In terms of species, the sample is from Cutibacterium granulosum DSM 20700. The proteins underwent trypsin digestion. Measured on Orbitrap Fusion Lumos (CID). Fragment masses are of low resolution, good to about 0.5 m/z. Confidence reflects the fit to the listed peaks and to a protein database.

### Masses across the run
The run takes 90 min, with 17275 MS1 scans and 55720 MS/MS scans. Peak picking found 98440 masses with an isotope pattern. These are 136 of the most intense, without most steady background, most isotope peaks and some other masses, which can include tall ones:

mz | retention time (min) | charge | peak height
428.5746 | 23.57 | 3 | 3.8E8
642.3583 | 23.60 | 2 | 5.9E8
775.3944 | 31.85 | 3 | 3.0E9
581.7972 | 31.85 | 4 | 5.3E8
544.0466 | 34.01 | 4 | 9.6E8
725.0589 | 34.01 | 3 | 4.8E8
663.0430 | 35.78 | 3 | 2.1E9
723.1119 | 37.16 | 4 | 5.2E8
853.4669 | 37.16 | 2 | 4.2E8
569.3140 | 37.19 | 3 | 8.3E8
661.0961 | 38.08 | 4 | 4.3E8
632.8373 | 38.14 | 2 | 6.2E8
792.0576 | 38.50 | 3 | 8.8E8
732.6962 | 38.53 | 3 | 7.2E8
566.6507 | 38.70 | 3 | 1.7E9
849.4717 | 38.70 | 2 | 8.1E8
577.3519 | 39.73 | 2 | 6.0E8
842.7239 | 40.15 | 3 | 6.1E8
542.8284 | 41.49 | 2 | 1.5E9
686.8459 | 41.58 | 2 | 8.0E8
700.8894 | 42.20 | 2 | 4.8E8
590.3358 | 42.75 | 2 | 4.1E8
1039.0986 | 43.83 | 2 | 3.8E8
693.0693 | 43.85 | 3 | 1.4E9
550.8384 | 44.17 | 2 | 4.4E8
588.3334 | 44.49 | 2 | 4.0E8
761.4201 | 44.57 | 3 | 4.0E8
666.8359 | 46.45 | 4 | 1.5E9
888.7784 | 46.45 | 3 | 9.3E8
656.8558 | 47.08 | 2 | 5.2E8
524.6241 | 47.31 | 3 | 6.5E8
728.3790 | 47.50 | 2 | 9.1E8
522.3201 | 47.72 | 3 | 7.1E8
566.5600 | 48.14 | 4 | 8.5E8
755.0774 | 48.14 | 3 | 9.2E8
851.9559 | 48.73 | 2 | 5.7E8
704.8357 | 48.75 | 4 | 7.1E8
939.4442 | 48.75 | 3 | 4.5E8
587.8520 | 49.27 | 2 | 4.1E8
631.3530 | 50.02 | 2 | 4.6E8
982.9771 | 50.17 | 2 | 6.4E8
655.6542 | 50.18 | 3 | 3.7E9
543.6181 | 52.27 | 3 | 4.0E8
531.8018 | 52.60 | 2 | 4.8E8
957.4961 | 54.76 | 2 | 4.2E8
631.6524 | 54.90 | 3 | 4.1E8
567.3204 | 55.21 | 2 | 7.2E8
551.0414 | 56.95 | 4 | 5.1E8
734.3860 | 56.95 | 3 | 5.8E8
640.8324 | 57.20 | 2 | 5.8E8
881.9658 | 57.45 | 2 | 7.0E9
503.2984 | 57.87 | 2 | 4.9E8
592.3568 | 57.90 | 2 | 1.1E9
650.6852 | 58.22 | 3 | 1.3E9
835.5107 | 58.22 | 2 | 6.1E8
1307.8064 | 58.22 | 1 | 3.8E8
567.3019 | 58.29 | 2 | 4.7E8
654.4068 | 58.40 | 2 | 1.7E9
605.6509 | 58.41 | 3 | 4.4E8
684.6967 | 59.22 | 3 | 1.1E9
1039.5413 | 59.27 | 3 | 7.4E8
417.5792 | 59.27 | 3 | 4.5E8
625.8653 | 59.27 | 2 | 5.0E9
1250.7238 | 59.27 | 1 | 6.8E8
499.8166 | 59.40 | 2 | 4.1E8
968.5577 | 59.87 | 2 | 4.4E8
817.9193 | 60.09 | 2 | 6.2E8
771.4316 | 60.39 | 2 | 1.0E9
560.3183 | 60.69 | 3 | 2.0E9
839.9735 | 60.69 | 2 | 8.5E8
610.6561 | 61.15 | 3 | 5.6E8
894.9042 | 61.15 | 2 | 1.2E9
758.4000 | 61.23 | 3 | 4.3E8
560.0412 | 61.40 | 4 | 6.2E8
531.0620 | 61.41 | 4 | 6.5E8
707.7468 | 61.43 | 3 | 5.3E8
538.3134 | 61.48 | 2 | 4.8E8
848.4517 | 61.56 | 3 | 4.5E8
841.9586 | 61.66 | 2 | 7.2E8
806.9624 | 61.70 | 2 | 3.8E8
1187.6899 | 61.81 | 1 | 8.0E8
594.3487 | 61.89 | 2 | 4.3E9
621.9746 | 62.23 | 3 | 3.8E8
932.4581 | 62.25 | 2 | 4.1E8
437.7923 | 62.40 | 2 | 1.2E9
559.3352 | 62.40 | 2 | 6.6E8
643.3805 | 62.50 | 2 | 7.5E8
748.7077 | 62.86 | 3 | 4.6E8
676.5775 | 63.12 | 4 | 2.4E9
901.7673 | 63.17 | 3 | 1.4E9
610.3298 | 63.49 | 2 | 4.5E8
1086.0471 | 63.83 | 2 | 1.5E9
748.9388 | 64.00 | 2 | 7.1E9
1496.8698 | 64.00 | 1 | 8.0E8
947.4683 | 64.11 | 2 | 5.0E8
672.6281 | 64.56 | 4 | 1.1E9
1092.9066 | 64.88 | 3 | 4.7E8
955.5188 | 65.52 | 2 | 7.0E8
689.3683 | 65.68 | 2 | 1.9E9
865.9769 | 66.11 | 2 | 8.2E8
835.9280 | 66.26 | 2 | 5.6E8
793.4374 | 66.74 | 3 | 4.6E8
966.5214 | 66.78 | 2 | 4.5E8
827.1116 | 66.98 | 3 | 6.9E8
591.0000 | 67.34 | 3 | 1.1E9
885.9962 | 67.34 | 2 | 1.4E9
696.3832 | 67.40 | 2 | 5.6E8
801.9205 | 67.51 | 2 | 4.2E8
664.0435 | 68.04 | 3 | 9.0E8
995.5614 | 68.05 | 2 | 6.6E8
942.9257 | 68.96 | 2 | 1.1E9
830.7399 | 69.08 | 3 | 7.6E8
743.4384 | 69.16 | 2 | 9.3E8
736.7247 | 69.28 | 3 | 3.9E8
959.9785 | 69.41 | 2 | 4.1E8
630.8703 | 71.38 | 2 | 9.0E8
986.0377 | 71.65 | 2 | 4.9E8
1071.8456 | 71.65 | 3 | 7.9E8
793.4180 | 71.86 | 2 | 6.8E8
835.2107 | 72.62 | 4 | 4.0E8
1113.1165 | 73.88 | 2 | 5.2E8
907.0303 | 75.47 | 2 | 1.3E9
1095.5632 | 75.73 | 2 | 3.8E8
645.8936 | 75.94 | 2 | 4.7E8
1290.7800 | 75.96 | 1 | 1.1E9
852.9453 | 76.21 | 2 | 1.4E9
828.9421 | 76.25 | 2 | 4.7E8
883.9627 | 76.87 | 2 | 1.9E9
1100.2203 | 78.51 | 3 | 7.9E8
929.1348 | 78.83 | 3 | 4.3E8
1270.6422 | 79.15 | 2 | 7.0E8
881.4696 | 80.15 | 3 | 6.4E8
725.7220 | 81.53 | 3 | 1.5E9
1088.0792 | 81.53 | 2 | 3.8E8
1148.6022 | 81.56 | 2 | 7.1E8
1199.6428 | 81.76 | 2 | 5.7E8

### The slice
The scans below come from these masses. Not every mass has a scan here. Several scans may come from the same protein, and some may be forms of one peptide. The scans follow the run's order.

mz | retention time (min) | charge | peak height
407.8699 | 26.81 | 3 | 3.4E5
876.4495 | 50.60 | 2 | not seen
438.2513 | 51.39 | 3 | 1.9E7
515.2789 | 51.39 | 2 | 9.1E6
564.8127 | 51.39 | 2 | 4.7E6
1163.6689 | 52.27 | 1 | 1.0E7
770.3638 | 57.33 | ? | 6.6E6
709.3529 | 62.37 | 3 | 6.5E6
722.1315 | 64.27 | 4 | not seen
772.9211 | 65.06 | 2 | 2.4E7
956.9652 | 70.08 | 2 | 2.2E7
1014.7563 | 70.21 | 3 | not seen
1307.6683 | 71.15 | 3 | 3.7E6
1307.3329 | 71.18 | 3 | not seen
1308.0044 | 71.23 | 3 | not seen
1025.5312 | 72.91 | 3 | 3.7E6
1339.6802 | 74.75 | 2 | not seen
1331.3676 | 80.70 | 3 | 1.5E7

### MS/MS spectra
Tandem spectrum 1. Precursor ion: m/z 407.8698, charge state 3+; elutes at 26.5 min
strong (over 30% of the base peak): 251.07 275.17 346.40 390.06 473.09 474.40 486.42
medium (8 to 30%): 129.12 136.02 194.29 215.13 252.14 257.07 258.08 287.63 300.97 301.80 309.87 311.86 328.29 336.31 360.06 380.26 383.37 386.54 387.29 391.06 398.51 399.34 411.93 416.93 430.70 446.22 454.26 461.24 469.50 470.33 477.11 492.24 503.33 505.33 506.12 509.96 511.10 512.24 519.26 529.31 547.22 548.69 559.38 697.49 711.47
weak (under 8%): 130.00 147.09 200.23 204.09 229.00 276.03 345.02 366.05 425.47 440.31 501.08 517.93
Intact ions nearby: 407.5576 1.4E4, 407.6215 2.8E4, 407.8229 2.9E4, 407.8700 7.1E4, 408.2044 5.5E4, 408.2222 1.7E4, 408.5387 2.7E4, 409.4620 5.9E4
Assignments:
147.09	y1+ +K
204.09	y2+ +G
503.33	y4+ +WL
454.26	y8++
547.22	y10++ +AD
200.23	b2+ +QA
309.87	b6++
360.06	b7++ +T
509.96	b9++ +WL
129.12	y1-H2O+
ID: QADAMTTWLGK
Probability correct: 60%
Competing matches: other [40%]
Protein: ABC transporter substrate-binding protein (L860_04845, A0A9X5LUD7), if the peptide is right

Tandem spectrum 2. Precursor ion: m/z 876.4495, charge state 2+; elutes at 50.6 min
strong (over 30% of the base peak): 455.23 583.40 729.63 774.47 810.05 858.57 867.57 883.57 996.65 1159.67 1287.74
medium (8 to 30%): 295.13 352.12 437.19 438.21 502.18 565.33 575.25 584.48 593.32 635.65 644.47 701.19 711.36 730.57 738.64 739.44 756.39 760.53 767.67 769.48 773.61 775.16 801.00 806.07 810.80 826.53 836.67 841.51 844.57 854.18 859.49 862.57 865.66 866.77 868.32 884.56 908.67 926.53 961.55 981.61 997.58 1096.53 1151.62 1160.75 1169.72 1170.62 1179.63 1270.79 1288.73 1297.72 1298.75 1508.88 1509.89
Assignments: none
ID: no confident match

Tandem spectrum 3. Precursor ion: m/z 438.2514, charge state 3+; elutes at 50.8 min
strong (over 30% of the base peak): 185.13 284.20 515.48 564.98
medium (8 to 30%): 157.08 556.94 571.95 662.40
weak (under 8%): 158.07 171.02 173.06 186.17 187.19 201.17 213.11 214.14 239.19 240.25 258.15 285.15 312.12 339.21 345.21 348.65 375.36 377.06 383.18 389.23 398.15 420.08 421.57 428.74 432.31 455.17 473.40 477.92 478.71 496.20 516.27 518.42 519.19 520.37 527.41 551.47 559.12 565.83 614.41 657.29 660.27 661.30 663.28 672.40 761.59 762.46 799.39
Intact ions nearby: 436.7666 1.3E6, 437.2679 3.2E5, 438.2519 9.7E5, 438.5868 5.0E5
Assignments:
213.11	y2+ +GH
762.46	y7+
515.48	y10++ +PAV
564.98	y11++ +V
185.13	b2+ +AI
284.20	b3+ +V
157.08	a2+
ID: AIVPAVVAHLEGH
Probability correct: 98%
Protein: dITP/XTP pyrophosphatase (L860_02415, A0A9X5LWC6)

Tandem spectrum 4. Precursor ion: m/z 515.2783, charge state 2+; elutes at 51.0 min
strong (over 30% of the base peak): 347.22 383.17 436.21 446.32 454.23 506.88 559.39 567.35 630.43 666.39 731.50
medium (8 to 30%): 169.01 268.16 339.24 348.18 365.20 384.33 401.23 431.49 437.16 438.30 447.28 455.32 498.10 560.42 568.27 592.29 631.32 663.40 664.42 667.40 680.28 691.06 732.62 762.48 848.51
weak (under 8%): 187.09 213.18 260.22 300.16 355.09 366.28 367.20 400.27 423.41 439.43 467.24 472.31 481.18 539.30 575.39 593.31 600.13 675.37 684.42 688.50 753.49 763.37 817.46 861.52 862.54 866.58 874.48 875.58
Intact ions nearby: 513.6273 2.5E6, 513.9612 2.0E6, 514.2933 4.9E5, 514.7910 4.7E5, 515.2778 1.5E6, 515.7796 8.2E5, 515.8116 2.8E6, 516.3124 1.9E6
Assignments:
213.18	y2+ +GH
455.32	y4+ +LE
592.29	y5+ +H
663.40	y6+ +A
762.48	y7+ +V
861.52	y8+ +V
431.49	y8++
169.01	b2+ +PA
268.16	b3+ +V
575.39	b6+ +VAH
688.50	b7+ +L
817.46	b8+ +E
874.48	b9+ +G
339.24	a4+
593.31	y5+ M+1
664.42	y6+ M+1
763.37	y7+ M+1
862.54	y8+ M+1
ID: PAVVAHLEGH
Probability correct: 99%
Protein: dITP/XTP pyrophosphatase (L860_02415, A0A9X5LWC6)

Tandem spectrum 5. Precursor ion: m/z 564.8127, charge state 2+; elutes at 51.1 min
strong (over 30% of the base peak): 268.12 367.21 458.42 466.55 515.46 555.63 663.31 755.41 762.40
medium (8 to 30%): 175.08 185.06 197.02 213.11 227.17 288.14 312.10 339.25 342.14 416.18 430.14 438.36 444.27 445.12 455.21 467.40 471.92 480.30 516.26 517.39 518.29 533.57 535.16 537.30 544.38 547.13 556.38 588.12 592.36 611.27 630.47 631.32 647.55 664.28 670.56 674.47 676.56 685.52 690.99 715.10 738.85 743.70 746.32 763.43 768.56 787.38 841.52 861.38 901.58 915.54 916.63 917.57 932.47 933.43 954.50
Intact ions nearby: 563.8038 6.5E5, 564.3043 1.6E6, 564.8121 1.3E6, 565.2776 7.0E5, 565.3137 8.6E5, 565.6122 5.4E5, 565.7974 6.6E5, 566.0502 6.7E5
Relative to scan 4, the neutral mass is about 99.07 Da heavier. The two peak together, so the shorter may have broken off the longer in the ion source. Shared peaks include that scan's y2+, y4+, y5+, y6+, y7+ and y8+. Shifted by that mass: scan 4's b2+ to 268.12 (b3+ here), b3+ to 367.21 (b4+ here), b6+ to 674.47 (b7+ here), b7+ to 787.38 (b8+ here).
Assignments:
213.11	y2+ +GH
342.14	y3+ +E
455.21	y4+ +L
592.36	y5+ +H
663.31	y6+ +A
762.40	y7+ +V
861.38	y8+ +V
932.47	y9+ +A
466.55	y9++
515.46	y10++ +P
197.02	b2+ +VP
268.12	b3+ +A
367.21	b4+ +V
537.30	b6+ +VA
674.47	b7+ +H
787.38	b8+ +L
339.25	a4+
555.63	precursor-H2O++
664.28	y6+ M+1
763.43	y7+ M+1
933.43	y9+ M+1
ID: VPAVVAHLEGH
Probability correct: 99%
Protein: dITP/XTP pyrophosphatase (L860_02415, A0A9X5LWC6)

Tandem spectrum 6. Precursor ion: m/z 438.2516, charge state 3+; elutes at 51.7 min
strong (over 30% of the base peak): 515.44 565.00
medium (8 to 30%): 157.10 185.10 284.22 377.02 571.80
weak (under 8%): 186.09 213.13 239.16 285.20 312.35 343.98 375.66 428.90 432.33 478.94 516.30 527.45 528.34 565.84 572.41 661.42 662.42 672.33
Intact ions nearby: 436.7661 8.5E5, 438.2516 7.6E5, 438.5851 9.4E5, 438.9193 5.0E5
The same precursor as scan 3. Recurring here: scan 3's b2+, b3+, y10++ and y11++.
Assignments:
515.44	y10++
565.00	y11++ +V
377.02	y11+++
185.10	b2+ +AI
284.22	b3+ +V
157.10	a2+
432.33	precursor-H2O+++
ID: AIVPAVVAHLEGH
Probability correct: 90%
Protein: dITP/XTP pyrophosphatase (L860_02415, A0A9X5LWC6)

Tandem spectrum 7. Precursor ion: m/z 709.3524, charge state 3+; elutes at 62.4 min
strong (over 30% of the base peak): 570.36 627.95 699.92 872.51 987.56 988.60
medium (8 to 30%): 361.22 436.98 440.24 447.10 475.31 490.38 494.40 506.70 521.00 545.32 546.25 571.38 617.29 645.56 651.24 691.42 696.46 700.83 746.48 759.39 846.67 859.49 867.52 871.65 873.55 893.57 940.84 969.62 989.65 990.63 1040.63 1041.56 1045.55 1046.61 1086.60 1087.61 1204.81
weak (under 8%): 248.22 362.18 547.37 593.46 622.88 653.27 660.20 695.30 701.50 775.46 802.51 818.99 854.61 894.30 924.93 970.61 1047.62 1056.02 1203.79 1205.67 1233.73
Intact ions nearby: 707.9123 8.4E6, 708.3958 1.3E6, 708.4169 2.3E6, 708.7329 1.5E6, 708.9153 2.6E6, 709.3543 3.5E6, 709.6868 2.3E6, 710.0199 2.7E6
Assignments:
248.22	y2+ +TK
490.38	y4+ +EI
775.46	y7+ +DGI
872.51	y8+ +P
436.98	y8++
987.56	y9+ +D
494.40	y9++
1086.60	y10+ +V
1233.73	y11+ +F
617.29	y11++
691.42	b6+
893.57	b8+ +MA
1040.63	b9+ +F
521.00	b9++
570.36	b10++ +V
627.95	b11++ +D
818.99	b15++
990.63	b18++ +EIT
854.61	y8-H2O+
361.22	b3+ or y3+
873.55	y8+ M+1
988.60	y9+ M+1
1041.56	b9+ M+1
1087.61	y10+ M+1
ID: GRFVC[Carbamidomethyl]AMAFVDPDGIEITK
Probability correct: 99%
Protein: dITP/XTP pyrophosphatase (L860_02415, A0A9X5LWC6)

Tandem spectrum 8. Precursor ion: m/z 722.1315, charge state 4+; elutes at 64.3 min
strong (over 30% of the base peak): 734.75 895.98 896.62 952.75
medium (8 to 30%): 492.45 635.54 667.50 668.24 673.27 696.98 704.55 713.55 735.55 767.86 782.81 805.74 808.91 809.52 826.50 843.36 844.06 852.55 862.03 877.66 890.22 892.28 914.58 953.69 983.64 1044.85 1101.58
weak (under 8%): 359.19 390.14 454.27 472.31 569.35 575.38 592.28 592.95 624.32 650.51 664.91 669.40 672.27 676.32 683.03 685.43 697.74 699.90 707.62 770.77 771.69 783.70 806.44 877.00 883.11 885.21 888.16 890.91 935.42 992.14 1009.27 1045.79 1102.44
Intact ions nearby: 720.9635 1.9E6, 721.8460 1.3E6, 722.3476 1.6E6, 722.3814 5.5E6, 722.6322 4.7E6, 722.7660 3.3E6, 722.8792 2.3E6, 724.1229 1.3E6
Assignments:
952.75	y16++
635.54	y16+++
1009.27	y17++ +L
673.27	y17+++
1044.85	y18++ +A
696.98	y18+++
1101.58	y19++ +I
734.75	y19+++
805.74	y21+++ +NV
843.36	y22+++ +L
895.98	y24+++ +GT
359.19	b4+
472.31	b5+ +L
826.50	y14-H2O++
454.27	b5-H2O+
569.35	b6-NH3+
668.24	b7-NH3+
669.40	b7-NH3+ M+1
ID: AEGTLNVIALPHNWSNYGQVIEGFKK
Probability correct: 90%
Protein: ABC transporter substrate-binding protein (L860_04845, A0A9X5LUD7)

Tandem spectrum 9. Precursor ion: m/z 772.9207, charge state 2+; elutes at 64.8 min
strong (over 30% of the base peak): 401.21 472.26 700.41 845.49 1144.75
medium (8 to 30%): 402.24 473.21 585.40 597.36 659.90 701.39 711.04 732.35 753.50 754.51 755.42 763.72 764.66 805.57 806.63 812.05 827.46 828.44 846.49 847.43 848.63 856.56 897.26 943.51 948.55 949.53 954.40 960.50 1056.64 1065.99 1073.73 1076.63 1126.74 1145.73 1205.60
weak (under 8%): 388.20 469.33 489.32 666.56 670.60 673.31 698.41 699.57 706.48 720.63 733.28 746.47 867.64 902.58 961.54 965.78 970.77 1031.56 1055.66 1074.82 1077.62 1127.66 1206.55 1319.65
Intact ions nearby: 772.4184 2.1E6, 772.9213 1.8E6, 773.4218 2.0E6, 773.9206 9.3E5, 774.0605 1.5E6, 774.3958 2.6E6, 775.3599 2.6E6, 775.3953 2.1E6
Assignments:
401.21	y3+ +PER
472.26	y4+ +A
585.40	y5+ +L
700.41	y6+ +D
847.43	y7+ +F
948.55	y8+ +T
1076.63	y9+ +Q
1205.60	y10+ +E
659.90	y11++ +L
469.33	b4+
597.36	b5+ +Q
698.41	b6+ +T
845.49	b7+ +F
960.50	b8+ +D
1073.73	b9+ +L
1144.75	b10+ +A
827.46	b7-H2O+
943.51	b8-NH3+
1055.66	b9-H2O+
1056.64	b9-NH3+
1126.74	b10-H2O+
402.24	y3+ M+1
473.21	y4+ M+1
701.39	y6+ M+1
846.49	b7+ M+1
848.63	y7+ M+1
949.53	y8+ M+1
961.54	b8+ M+1
1074.82	b9+ M+1
1077.62	y9+ M+1
1145.73	b10+ M+1
1206.55	y10+ M+1
ID: LLLEQTFDLAPER
Probability correct: 99%
Protein: dITP/XTP pyrophosphatase (L860_02415, A0A9X5LWC6)

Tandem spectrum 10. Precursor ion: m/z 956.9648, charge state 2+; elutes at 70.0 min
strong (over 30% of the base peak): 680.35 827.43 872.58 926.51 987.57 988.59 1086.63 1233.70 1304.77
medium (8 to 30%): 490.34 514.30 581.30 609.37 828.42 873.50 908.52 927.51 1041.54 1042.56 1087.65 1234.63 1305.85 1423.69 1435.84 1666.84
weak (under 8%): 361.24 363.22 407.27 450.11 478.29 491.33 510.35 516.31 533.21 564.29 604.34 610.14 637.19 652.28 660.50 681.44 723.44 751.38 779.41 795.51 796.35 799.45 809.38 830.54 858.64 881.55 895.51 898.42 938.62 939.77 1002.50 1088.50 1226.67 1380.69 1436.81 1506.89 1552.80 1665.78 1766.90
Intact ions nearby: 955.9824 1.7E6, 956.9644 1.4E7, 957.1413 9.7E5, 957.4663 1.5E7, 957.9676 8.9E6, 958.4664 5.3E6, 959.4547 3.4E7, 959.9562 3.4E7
Relative to scan 7, this peptide measures about 213.12 Da lighter. Shared peaks include that scan's y4+, y8+, y9+, y10+ and y11+. Shifted by that mass: scan 7's b6+ to 478.29 (b4+ here), b8+ to 680.35 (b6+ here), b9+ to 827.43 (b7+ here).
Assignments:
361.24	y3+ +ITK
490.34	y4+ +E
660.50	y6+ +GI
872.58	y8+ +PD
987.57	y9+ +D
1086.63	y10+ +V
1233.70	y11+ +F
1304.77	y12+ +A
1435.84	y13+ +M
1506.89	y14+ +A
1666.84	y15+ +C[Carbamidomethyl]
407.27	b3+ +FVC[Carbamidomethyl]
478.29	b4+ +A
609.37	b5+ +M
680.35	b6+ +A
827.43	b7+ +F
926.51	b8+ +V
1041.54	b9+ +D
1423.69	b13+
1552.80	b14+ +E
1665.78	b15+ +I
1766.90	b16+ +T
809.38	b7-H2O+
908.52	b8-H2O+
581.30	a5+
652.28	a6+
799.45	a7+
898.42	a8+
491.33	y4+ M+1
681.44	b6+ M+1
828.42	b7+ M+1
873.50	y8+ M+1
927.51	b8+ M+1
988.59	y9+ M+1
1042.56	b9+ M+1
1087.65	y10+ M+1
1234.63	y11+ M+1
1305.85	y12+ M+1
1436.81	y13+ M+1
ID: FVC[Carbamidomethyl]AMAFVDPDGIEITK
Probability correct: 99%
Protein: dITP/XTP pyrophosphatase (L860_02415, A0A9X5LWC6)

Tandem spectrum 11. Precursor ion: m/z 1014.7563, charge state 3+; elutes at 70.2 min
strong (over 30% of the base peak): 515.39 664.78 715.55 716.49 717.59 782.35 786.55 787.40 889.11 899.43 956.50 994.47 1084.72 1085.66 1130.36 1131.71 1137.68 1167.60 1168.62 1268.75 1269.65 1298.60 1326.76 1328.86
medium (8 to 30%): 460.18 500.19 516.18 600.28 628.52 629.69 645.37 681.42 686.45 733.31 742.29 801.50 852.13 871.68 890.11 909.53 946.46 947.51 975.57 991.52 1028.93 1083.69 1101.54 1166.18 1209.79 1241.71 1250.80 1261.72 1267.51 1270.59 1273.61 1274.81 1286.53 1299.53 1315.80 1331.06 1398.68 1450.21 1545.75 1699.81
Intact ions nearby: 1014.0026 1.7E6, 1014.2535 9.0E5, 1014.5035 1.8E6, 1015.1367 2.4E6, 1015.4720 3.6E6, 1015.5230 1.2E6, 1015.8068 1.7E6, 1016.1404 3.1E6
Assignments: none
ID: unknown

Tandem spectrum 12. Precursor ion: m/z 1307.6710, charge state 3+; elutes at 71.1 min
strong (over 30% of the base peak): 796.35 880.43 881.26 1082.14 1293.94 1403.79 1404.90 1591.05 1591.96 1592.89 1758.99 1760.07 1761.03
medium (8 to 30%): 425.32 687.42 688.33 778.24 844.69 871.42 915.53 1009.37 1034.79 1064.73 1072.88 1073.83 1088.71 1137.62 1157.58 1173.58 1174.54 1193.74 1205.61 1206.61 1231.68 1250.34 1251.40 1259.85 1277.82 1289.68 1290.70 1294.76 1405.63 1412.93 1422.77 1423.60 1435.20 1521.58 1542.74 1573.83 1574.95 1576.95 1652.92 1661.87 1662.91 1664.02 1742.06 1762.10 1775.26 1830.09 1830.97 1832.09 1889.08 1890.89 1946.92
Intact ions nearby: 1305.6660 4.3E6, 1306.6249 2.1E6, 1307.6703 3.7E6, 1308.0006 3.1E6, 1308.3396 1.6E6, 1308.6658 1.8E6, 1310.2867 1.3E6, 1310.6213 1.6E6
Assignments:
687.42	y6+
1293.94	y12+
1422.77	y13+ +E
796.35	y15++ +PA
1661.87	y16+ +A
1758.99	y17+ +P
1830.09	y18+ +A
1832.09	y36++
880.43	b8+
1205.61	b11+ +PVE
1403.79	b13+ +VV
1573.83	b15+ +GL
1889.08	b18+ +SEV
915.53	y8-H2O+ or y18++
1435.20	b29-NH3++ or b29-H2O++
1591.05	y15+ or y32-H2O++
881.26	b8+ M+1
1294.76	y12+ M+1
1423.60	y13+ M+1
1574.95	b15+ M+1
1662.91	y16+ M+1
1760.07	y17+ M+1
ID: RTFESTGTPVEVVGLSEVSDAPAPAETGTTFVENALIK via the M+1 peak
Probability correct: 25%
Competing matches: RTFESTGTPVEVVGLSEVSDAPAPAETGTTFVEN[Deamidated]ALIK [10%]; other [65%]
Protein: dITP/XTP pyrophosphatase (L860_02415, A0A9X5LWC6), if the peptide is right

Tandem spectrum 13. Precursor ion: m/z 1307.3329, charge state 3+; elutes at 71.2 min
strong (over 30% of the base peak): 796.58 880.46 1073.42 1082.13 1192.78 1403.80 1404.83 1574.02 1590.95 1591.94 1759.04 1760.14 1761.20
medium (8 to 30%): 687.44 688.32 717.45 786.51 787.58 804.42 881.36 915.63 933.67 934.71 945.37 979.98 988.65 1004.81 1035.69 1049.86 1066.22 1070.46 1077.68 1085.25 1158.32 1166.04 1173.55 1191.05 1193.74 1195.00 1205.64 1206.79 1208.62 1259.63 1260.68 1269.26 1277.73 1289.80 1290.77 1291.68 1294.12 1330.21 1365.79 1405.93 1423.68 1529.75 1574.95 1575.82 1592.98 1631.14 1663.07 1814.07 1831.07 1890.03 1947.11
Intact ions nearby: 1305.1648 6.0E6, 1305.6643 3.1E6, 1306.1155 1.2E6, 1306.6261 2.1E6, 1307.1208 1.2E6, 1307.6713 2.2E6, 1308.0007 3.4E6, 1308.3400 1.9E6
Assignments:
687.44	y6+
786.51	y7+ +V
933.67	y8+ +F
1192.78	y11+ +GTT
1590.95	y15+
1759.04	y17+ +PA
1066.22	y21++
1259.63	y25++
880.46	b8+
1205.64	b11+ +PVE
1403.80	b13+ +VV
1574.02	b15+ +GL
945.37	b18++ +SEV
988.65	b19++ +S
1831.07	b36++
1404.83	y13-H2O+
915.63	y8-H2O+ or y18++
881.36	b8+ M+1
1193.74	y11+ M+1
1206.79	b11+ M+1
1405.93	y13-H2O+ M+1
1574.95	b15+ M+1
1760.14	y17+ M+1
ID: RTFESTGTPVEVVGLSEVSDAPAPAETGTTFVENALIK
Probability correct: 90%
Protein: dITP/XTP pyrophosphatase (L860_02415, A0A9X5LWC6)

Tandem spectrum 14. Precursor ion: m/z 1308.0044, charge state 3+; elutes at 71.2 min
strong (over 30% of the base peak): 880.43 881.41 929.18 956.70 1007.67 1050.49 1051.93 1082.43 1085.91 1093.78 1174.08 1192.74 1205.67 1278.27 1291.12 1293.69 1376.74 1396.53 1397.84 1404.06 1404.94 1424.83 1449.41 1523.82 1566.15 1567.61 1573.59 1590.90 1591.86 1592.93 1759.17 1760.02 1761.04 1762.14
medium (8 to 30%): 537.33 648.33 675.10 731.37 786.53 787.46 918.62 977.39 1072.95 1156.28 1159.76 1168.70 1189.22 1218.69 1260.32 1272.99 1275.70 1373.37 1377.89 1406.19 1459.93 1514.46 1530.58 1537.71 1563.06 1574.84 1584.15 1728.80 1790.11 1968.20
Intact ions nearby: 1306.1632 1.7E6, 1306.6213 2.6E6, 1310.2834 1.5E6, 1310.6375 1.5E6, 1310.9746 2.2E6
Assignments:
786.53	y7+
1192.74	y11+
1293.69	y12+ +T
1590.90	y15+ +PAE
1759.17	y17+ +PA
1174.08	y23++
880.43	b8+
977.39	b9+ +P
1205.67	b11+ +VE
731.37	b14++ +VVG
787.46	b15++ +L
1790.11	b17+ +SE
1567.61	b31++
1275.70	y12-H2O+
1072.95	b21-H2O++ or b21-NH3++
1591.86	y15+ M+1
ID: RTFESTGTPVEVVGLSEVSDAPAPAETGTTFVENALIK via the M+2 peak
Probability correct: 90%
Protein: dITP/XTP pyrophosphatase (L860_02415, A0A9X5LWC6)

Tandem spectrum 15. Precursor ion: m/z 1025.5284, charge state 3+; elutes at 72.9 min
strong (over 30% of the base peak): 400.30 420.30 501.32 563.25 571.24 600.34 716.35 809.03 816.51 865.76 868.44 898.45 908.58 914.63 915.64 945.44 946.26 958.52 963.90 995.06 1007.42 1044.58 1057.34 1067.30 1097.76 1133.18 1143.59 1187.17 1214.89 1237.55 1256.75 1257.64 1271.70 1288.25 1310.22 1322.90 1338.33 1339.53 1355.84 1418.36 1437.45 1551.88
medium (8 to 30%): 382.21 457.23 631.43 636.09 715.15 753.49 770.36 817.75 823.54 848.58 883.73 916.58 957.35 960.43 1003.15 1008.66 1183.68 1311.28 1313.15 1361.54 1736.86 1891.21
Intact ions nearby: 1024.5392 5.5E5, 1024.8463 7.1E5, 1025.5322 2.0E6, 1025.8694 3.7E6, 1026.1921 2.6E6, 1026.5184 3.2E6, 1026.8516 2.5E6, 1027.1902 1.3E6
Assignments:
400.30	y3+ +PQR
501.32	y4+ +T
600.34	y5+ +V
816.51	y7+ +TD
945.44	y8+ +E
1044.58	y9+ +V
1143.59	y10+ +V
1256.75	y11+ +L
1355.84	y12+ +V
1310.22	y23++
958.52	y26+++ +PVG
753.49	b8+
868.44	b9+ +D
1338.33	b25++
382.21	y3-H2O+ or b4-NH3+
946.26	y8+ M+1
1257.64	y11+ M+1
ID: TTPVGPVTDQPDFHNLVLVVETDVTPQR
Probability correct: 90%
Protein: 2-amino-4-hydroxy-6-hydroxymethyldihydropteridine diphosphokinase (L860_00350, A0A9X5LUD0)

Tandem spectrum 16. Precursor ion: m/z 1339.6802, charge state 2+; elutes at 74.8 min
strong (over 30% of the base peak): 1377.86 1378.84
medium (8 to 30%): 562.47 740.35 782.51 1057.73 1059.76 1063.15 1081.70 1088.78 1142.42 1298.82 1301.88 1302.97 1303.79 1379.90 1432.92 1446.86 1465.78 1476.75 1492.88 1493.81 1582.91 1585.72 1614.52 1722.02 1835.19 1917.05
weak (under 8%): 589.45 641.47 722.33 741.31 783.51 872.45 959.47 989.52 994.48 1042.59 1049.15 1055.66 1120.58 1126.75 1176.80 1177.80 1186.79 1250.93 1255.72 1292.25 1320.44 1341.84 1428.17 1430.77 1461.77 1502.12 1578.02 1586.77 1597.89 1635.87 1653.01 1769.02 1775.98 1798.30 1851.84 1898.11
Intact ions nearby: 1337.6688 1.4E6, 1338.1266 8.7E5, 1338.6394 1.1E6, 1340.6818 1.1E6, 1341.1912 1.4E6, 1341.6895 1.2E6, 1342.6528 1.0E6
Assignments:
782.51	y7+
1081.70	y10+ +SLV
1377.86	y13+ +PQA
1492.88	y14+ +D
562.47	b5+
1186.79	b10+
1301.88	b11+ +D
1597.89	b14+ +PQA
641.47	b6-H2O+
1378.84	y13+ M+1
ID: AFVLMPWLEVDPQASLVGHGPVC[Carbamidomethyl]R
Probability correct: 90%
Protein: 2-amino-4-hydroxy-6-hydroxymethyldihydropteridine diphosphokinase (L860_00350, A0A9X5LUD0)

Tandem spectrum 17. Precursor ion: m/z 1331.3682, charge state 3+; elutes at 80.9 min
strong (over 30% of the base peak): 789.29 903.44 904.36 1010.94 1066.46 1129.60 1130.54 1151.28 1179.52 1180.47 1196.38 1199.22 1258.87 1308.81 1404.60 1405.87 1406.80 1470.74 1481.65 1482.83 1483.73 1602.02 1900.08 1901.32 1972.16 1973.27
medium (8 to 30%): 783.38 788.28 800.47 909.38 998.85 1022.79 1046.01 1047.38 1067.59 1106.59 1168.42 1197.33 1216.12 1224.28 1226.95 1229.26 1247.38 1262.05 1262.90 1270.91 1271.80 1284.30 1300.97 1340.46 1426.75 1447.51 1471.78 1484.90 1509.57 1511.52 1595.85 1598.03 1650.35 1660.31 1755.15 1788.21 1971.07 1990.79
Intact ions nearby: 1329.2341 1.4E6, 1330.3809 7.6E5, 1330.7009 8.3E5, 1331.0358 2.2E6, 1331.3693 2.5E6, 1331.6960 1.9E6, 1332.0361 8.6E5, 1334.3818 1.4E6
Assignments: none
ID: none found

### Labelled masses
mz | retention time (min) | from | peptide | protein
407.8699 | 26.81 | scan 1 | QADAMTTWLGK (uncertain) | ABC transporter substrate-binding protein (A0A9X5LUD7), if the peptide is right
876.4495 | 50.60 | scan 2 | unknown | -
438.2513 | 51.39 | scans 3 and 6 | AIVPAVVAHLEGH | dITP/XTP pyrophosphatase (A0A9X5LWC6)
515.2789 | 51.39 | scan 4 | PAVVAHLEGH | dITP/XTP pyrophosphatase (A0A9X5LWC6)
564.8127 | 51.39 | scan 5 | VPAVVAHLEGH | dITP/XTP pyrophosphatase (A0A9X5LWC6)
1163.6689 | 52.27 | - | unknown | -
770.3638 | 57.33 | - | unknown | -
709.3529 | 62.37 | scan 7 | GRFVC[Carbamidomethyl]AMAFVDPDGIEITK | dITP/XTP pyrophosphatase (A0A9X5LWC6)
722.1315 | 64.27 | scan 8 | AEGTLNVIALPHNWSNYGQVIEGFKK | ABC transporter substrate-binding protein (A0A9X5LUD7)
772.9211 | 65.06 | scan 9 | LLLEQTFDLAPER | dITP/XTP pyrophosphatase (A0A9X5LWC6)
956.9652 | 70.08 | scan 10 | FVC[Carbamidomethyl]AMAFVDPDGIEITK | dITP/XTP pyrophosphatase (A0A9X5LWC6)
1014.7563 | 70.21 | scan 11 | unknown | -
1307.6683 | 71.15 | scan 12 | RTFESTGTPVEVVGLSEVSDAPAPAETGTTFVENALIK via the M+1 peak (only a guess) | dITP/XTP pyrophosphatase (A0A9X5LWC6), if the peptide is right
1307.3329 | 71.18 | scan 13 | RTFESTGTPVEVVGLSEVSDAPAPAETGTTFVENALIK | dITP/XTP pyrophosphatase (A0A9X5LWC6)
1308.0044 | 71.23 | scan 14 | RTFESTGTPVEVVGLSEVSDAPAPAETGTTFVENALIK via the M+2 peak | dITP/XTP pyrophosphatase (A0A9X5LWC6)
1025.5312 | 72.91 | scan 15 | TTPVGPVTDQPDFHNLVLVVETDVTPQR | 2-amino-4-hydroxy-6-hydroxymethyldihydropteridine diphosphokinase (A0A9X5LUD0)
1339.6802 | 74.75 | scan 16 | AFVLMPWLEVDPQASLVGHGPVC[Carbamidomethyl]R | 2-amino-4-hydroxy-6-hydroxymethyldihydropteridine diphosphokinase (A0A9X5LUD0)
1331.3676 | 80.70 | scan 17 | unknown | -

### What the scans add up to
- Scans 3, 4, 5, 6, 7, 9, 10, 13 and 14: 7 peptides of dITP/XTP pyrophosphatase (L860_02415, A0A9X5LWC6). These scans cover residues 19-56, 104-116, 119-137 and 192-204 of its 204 residues. Scan 12 may belong here too.
- Scans 15 and 16: 2 peptides of 2-amino-4-hydroxy-6-hydroxymethyldihydropteridine diphosphokinase (L860_00350, A0A9X5LUD0). These scans cover residues 93-120 and 173-196 of its 216 residues.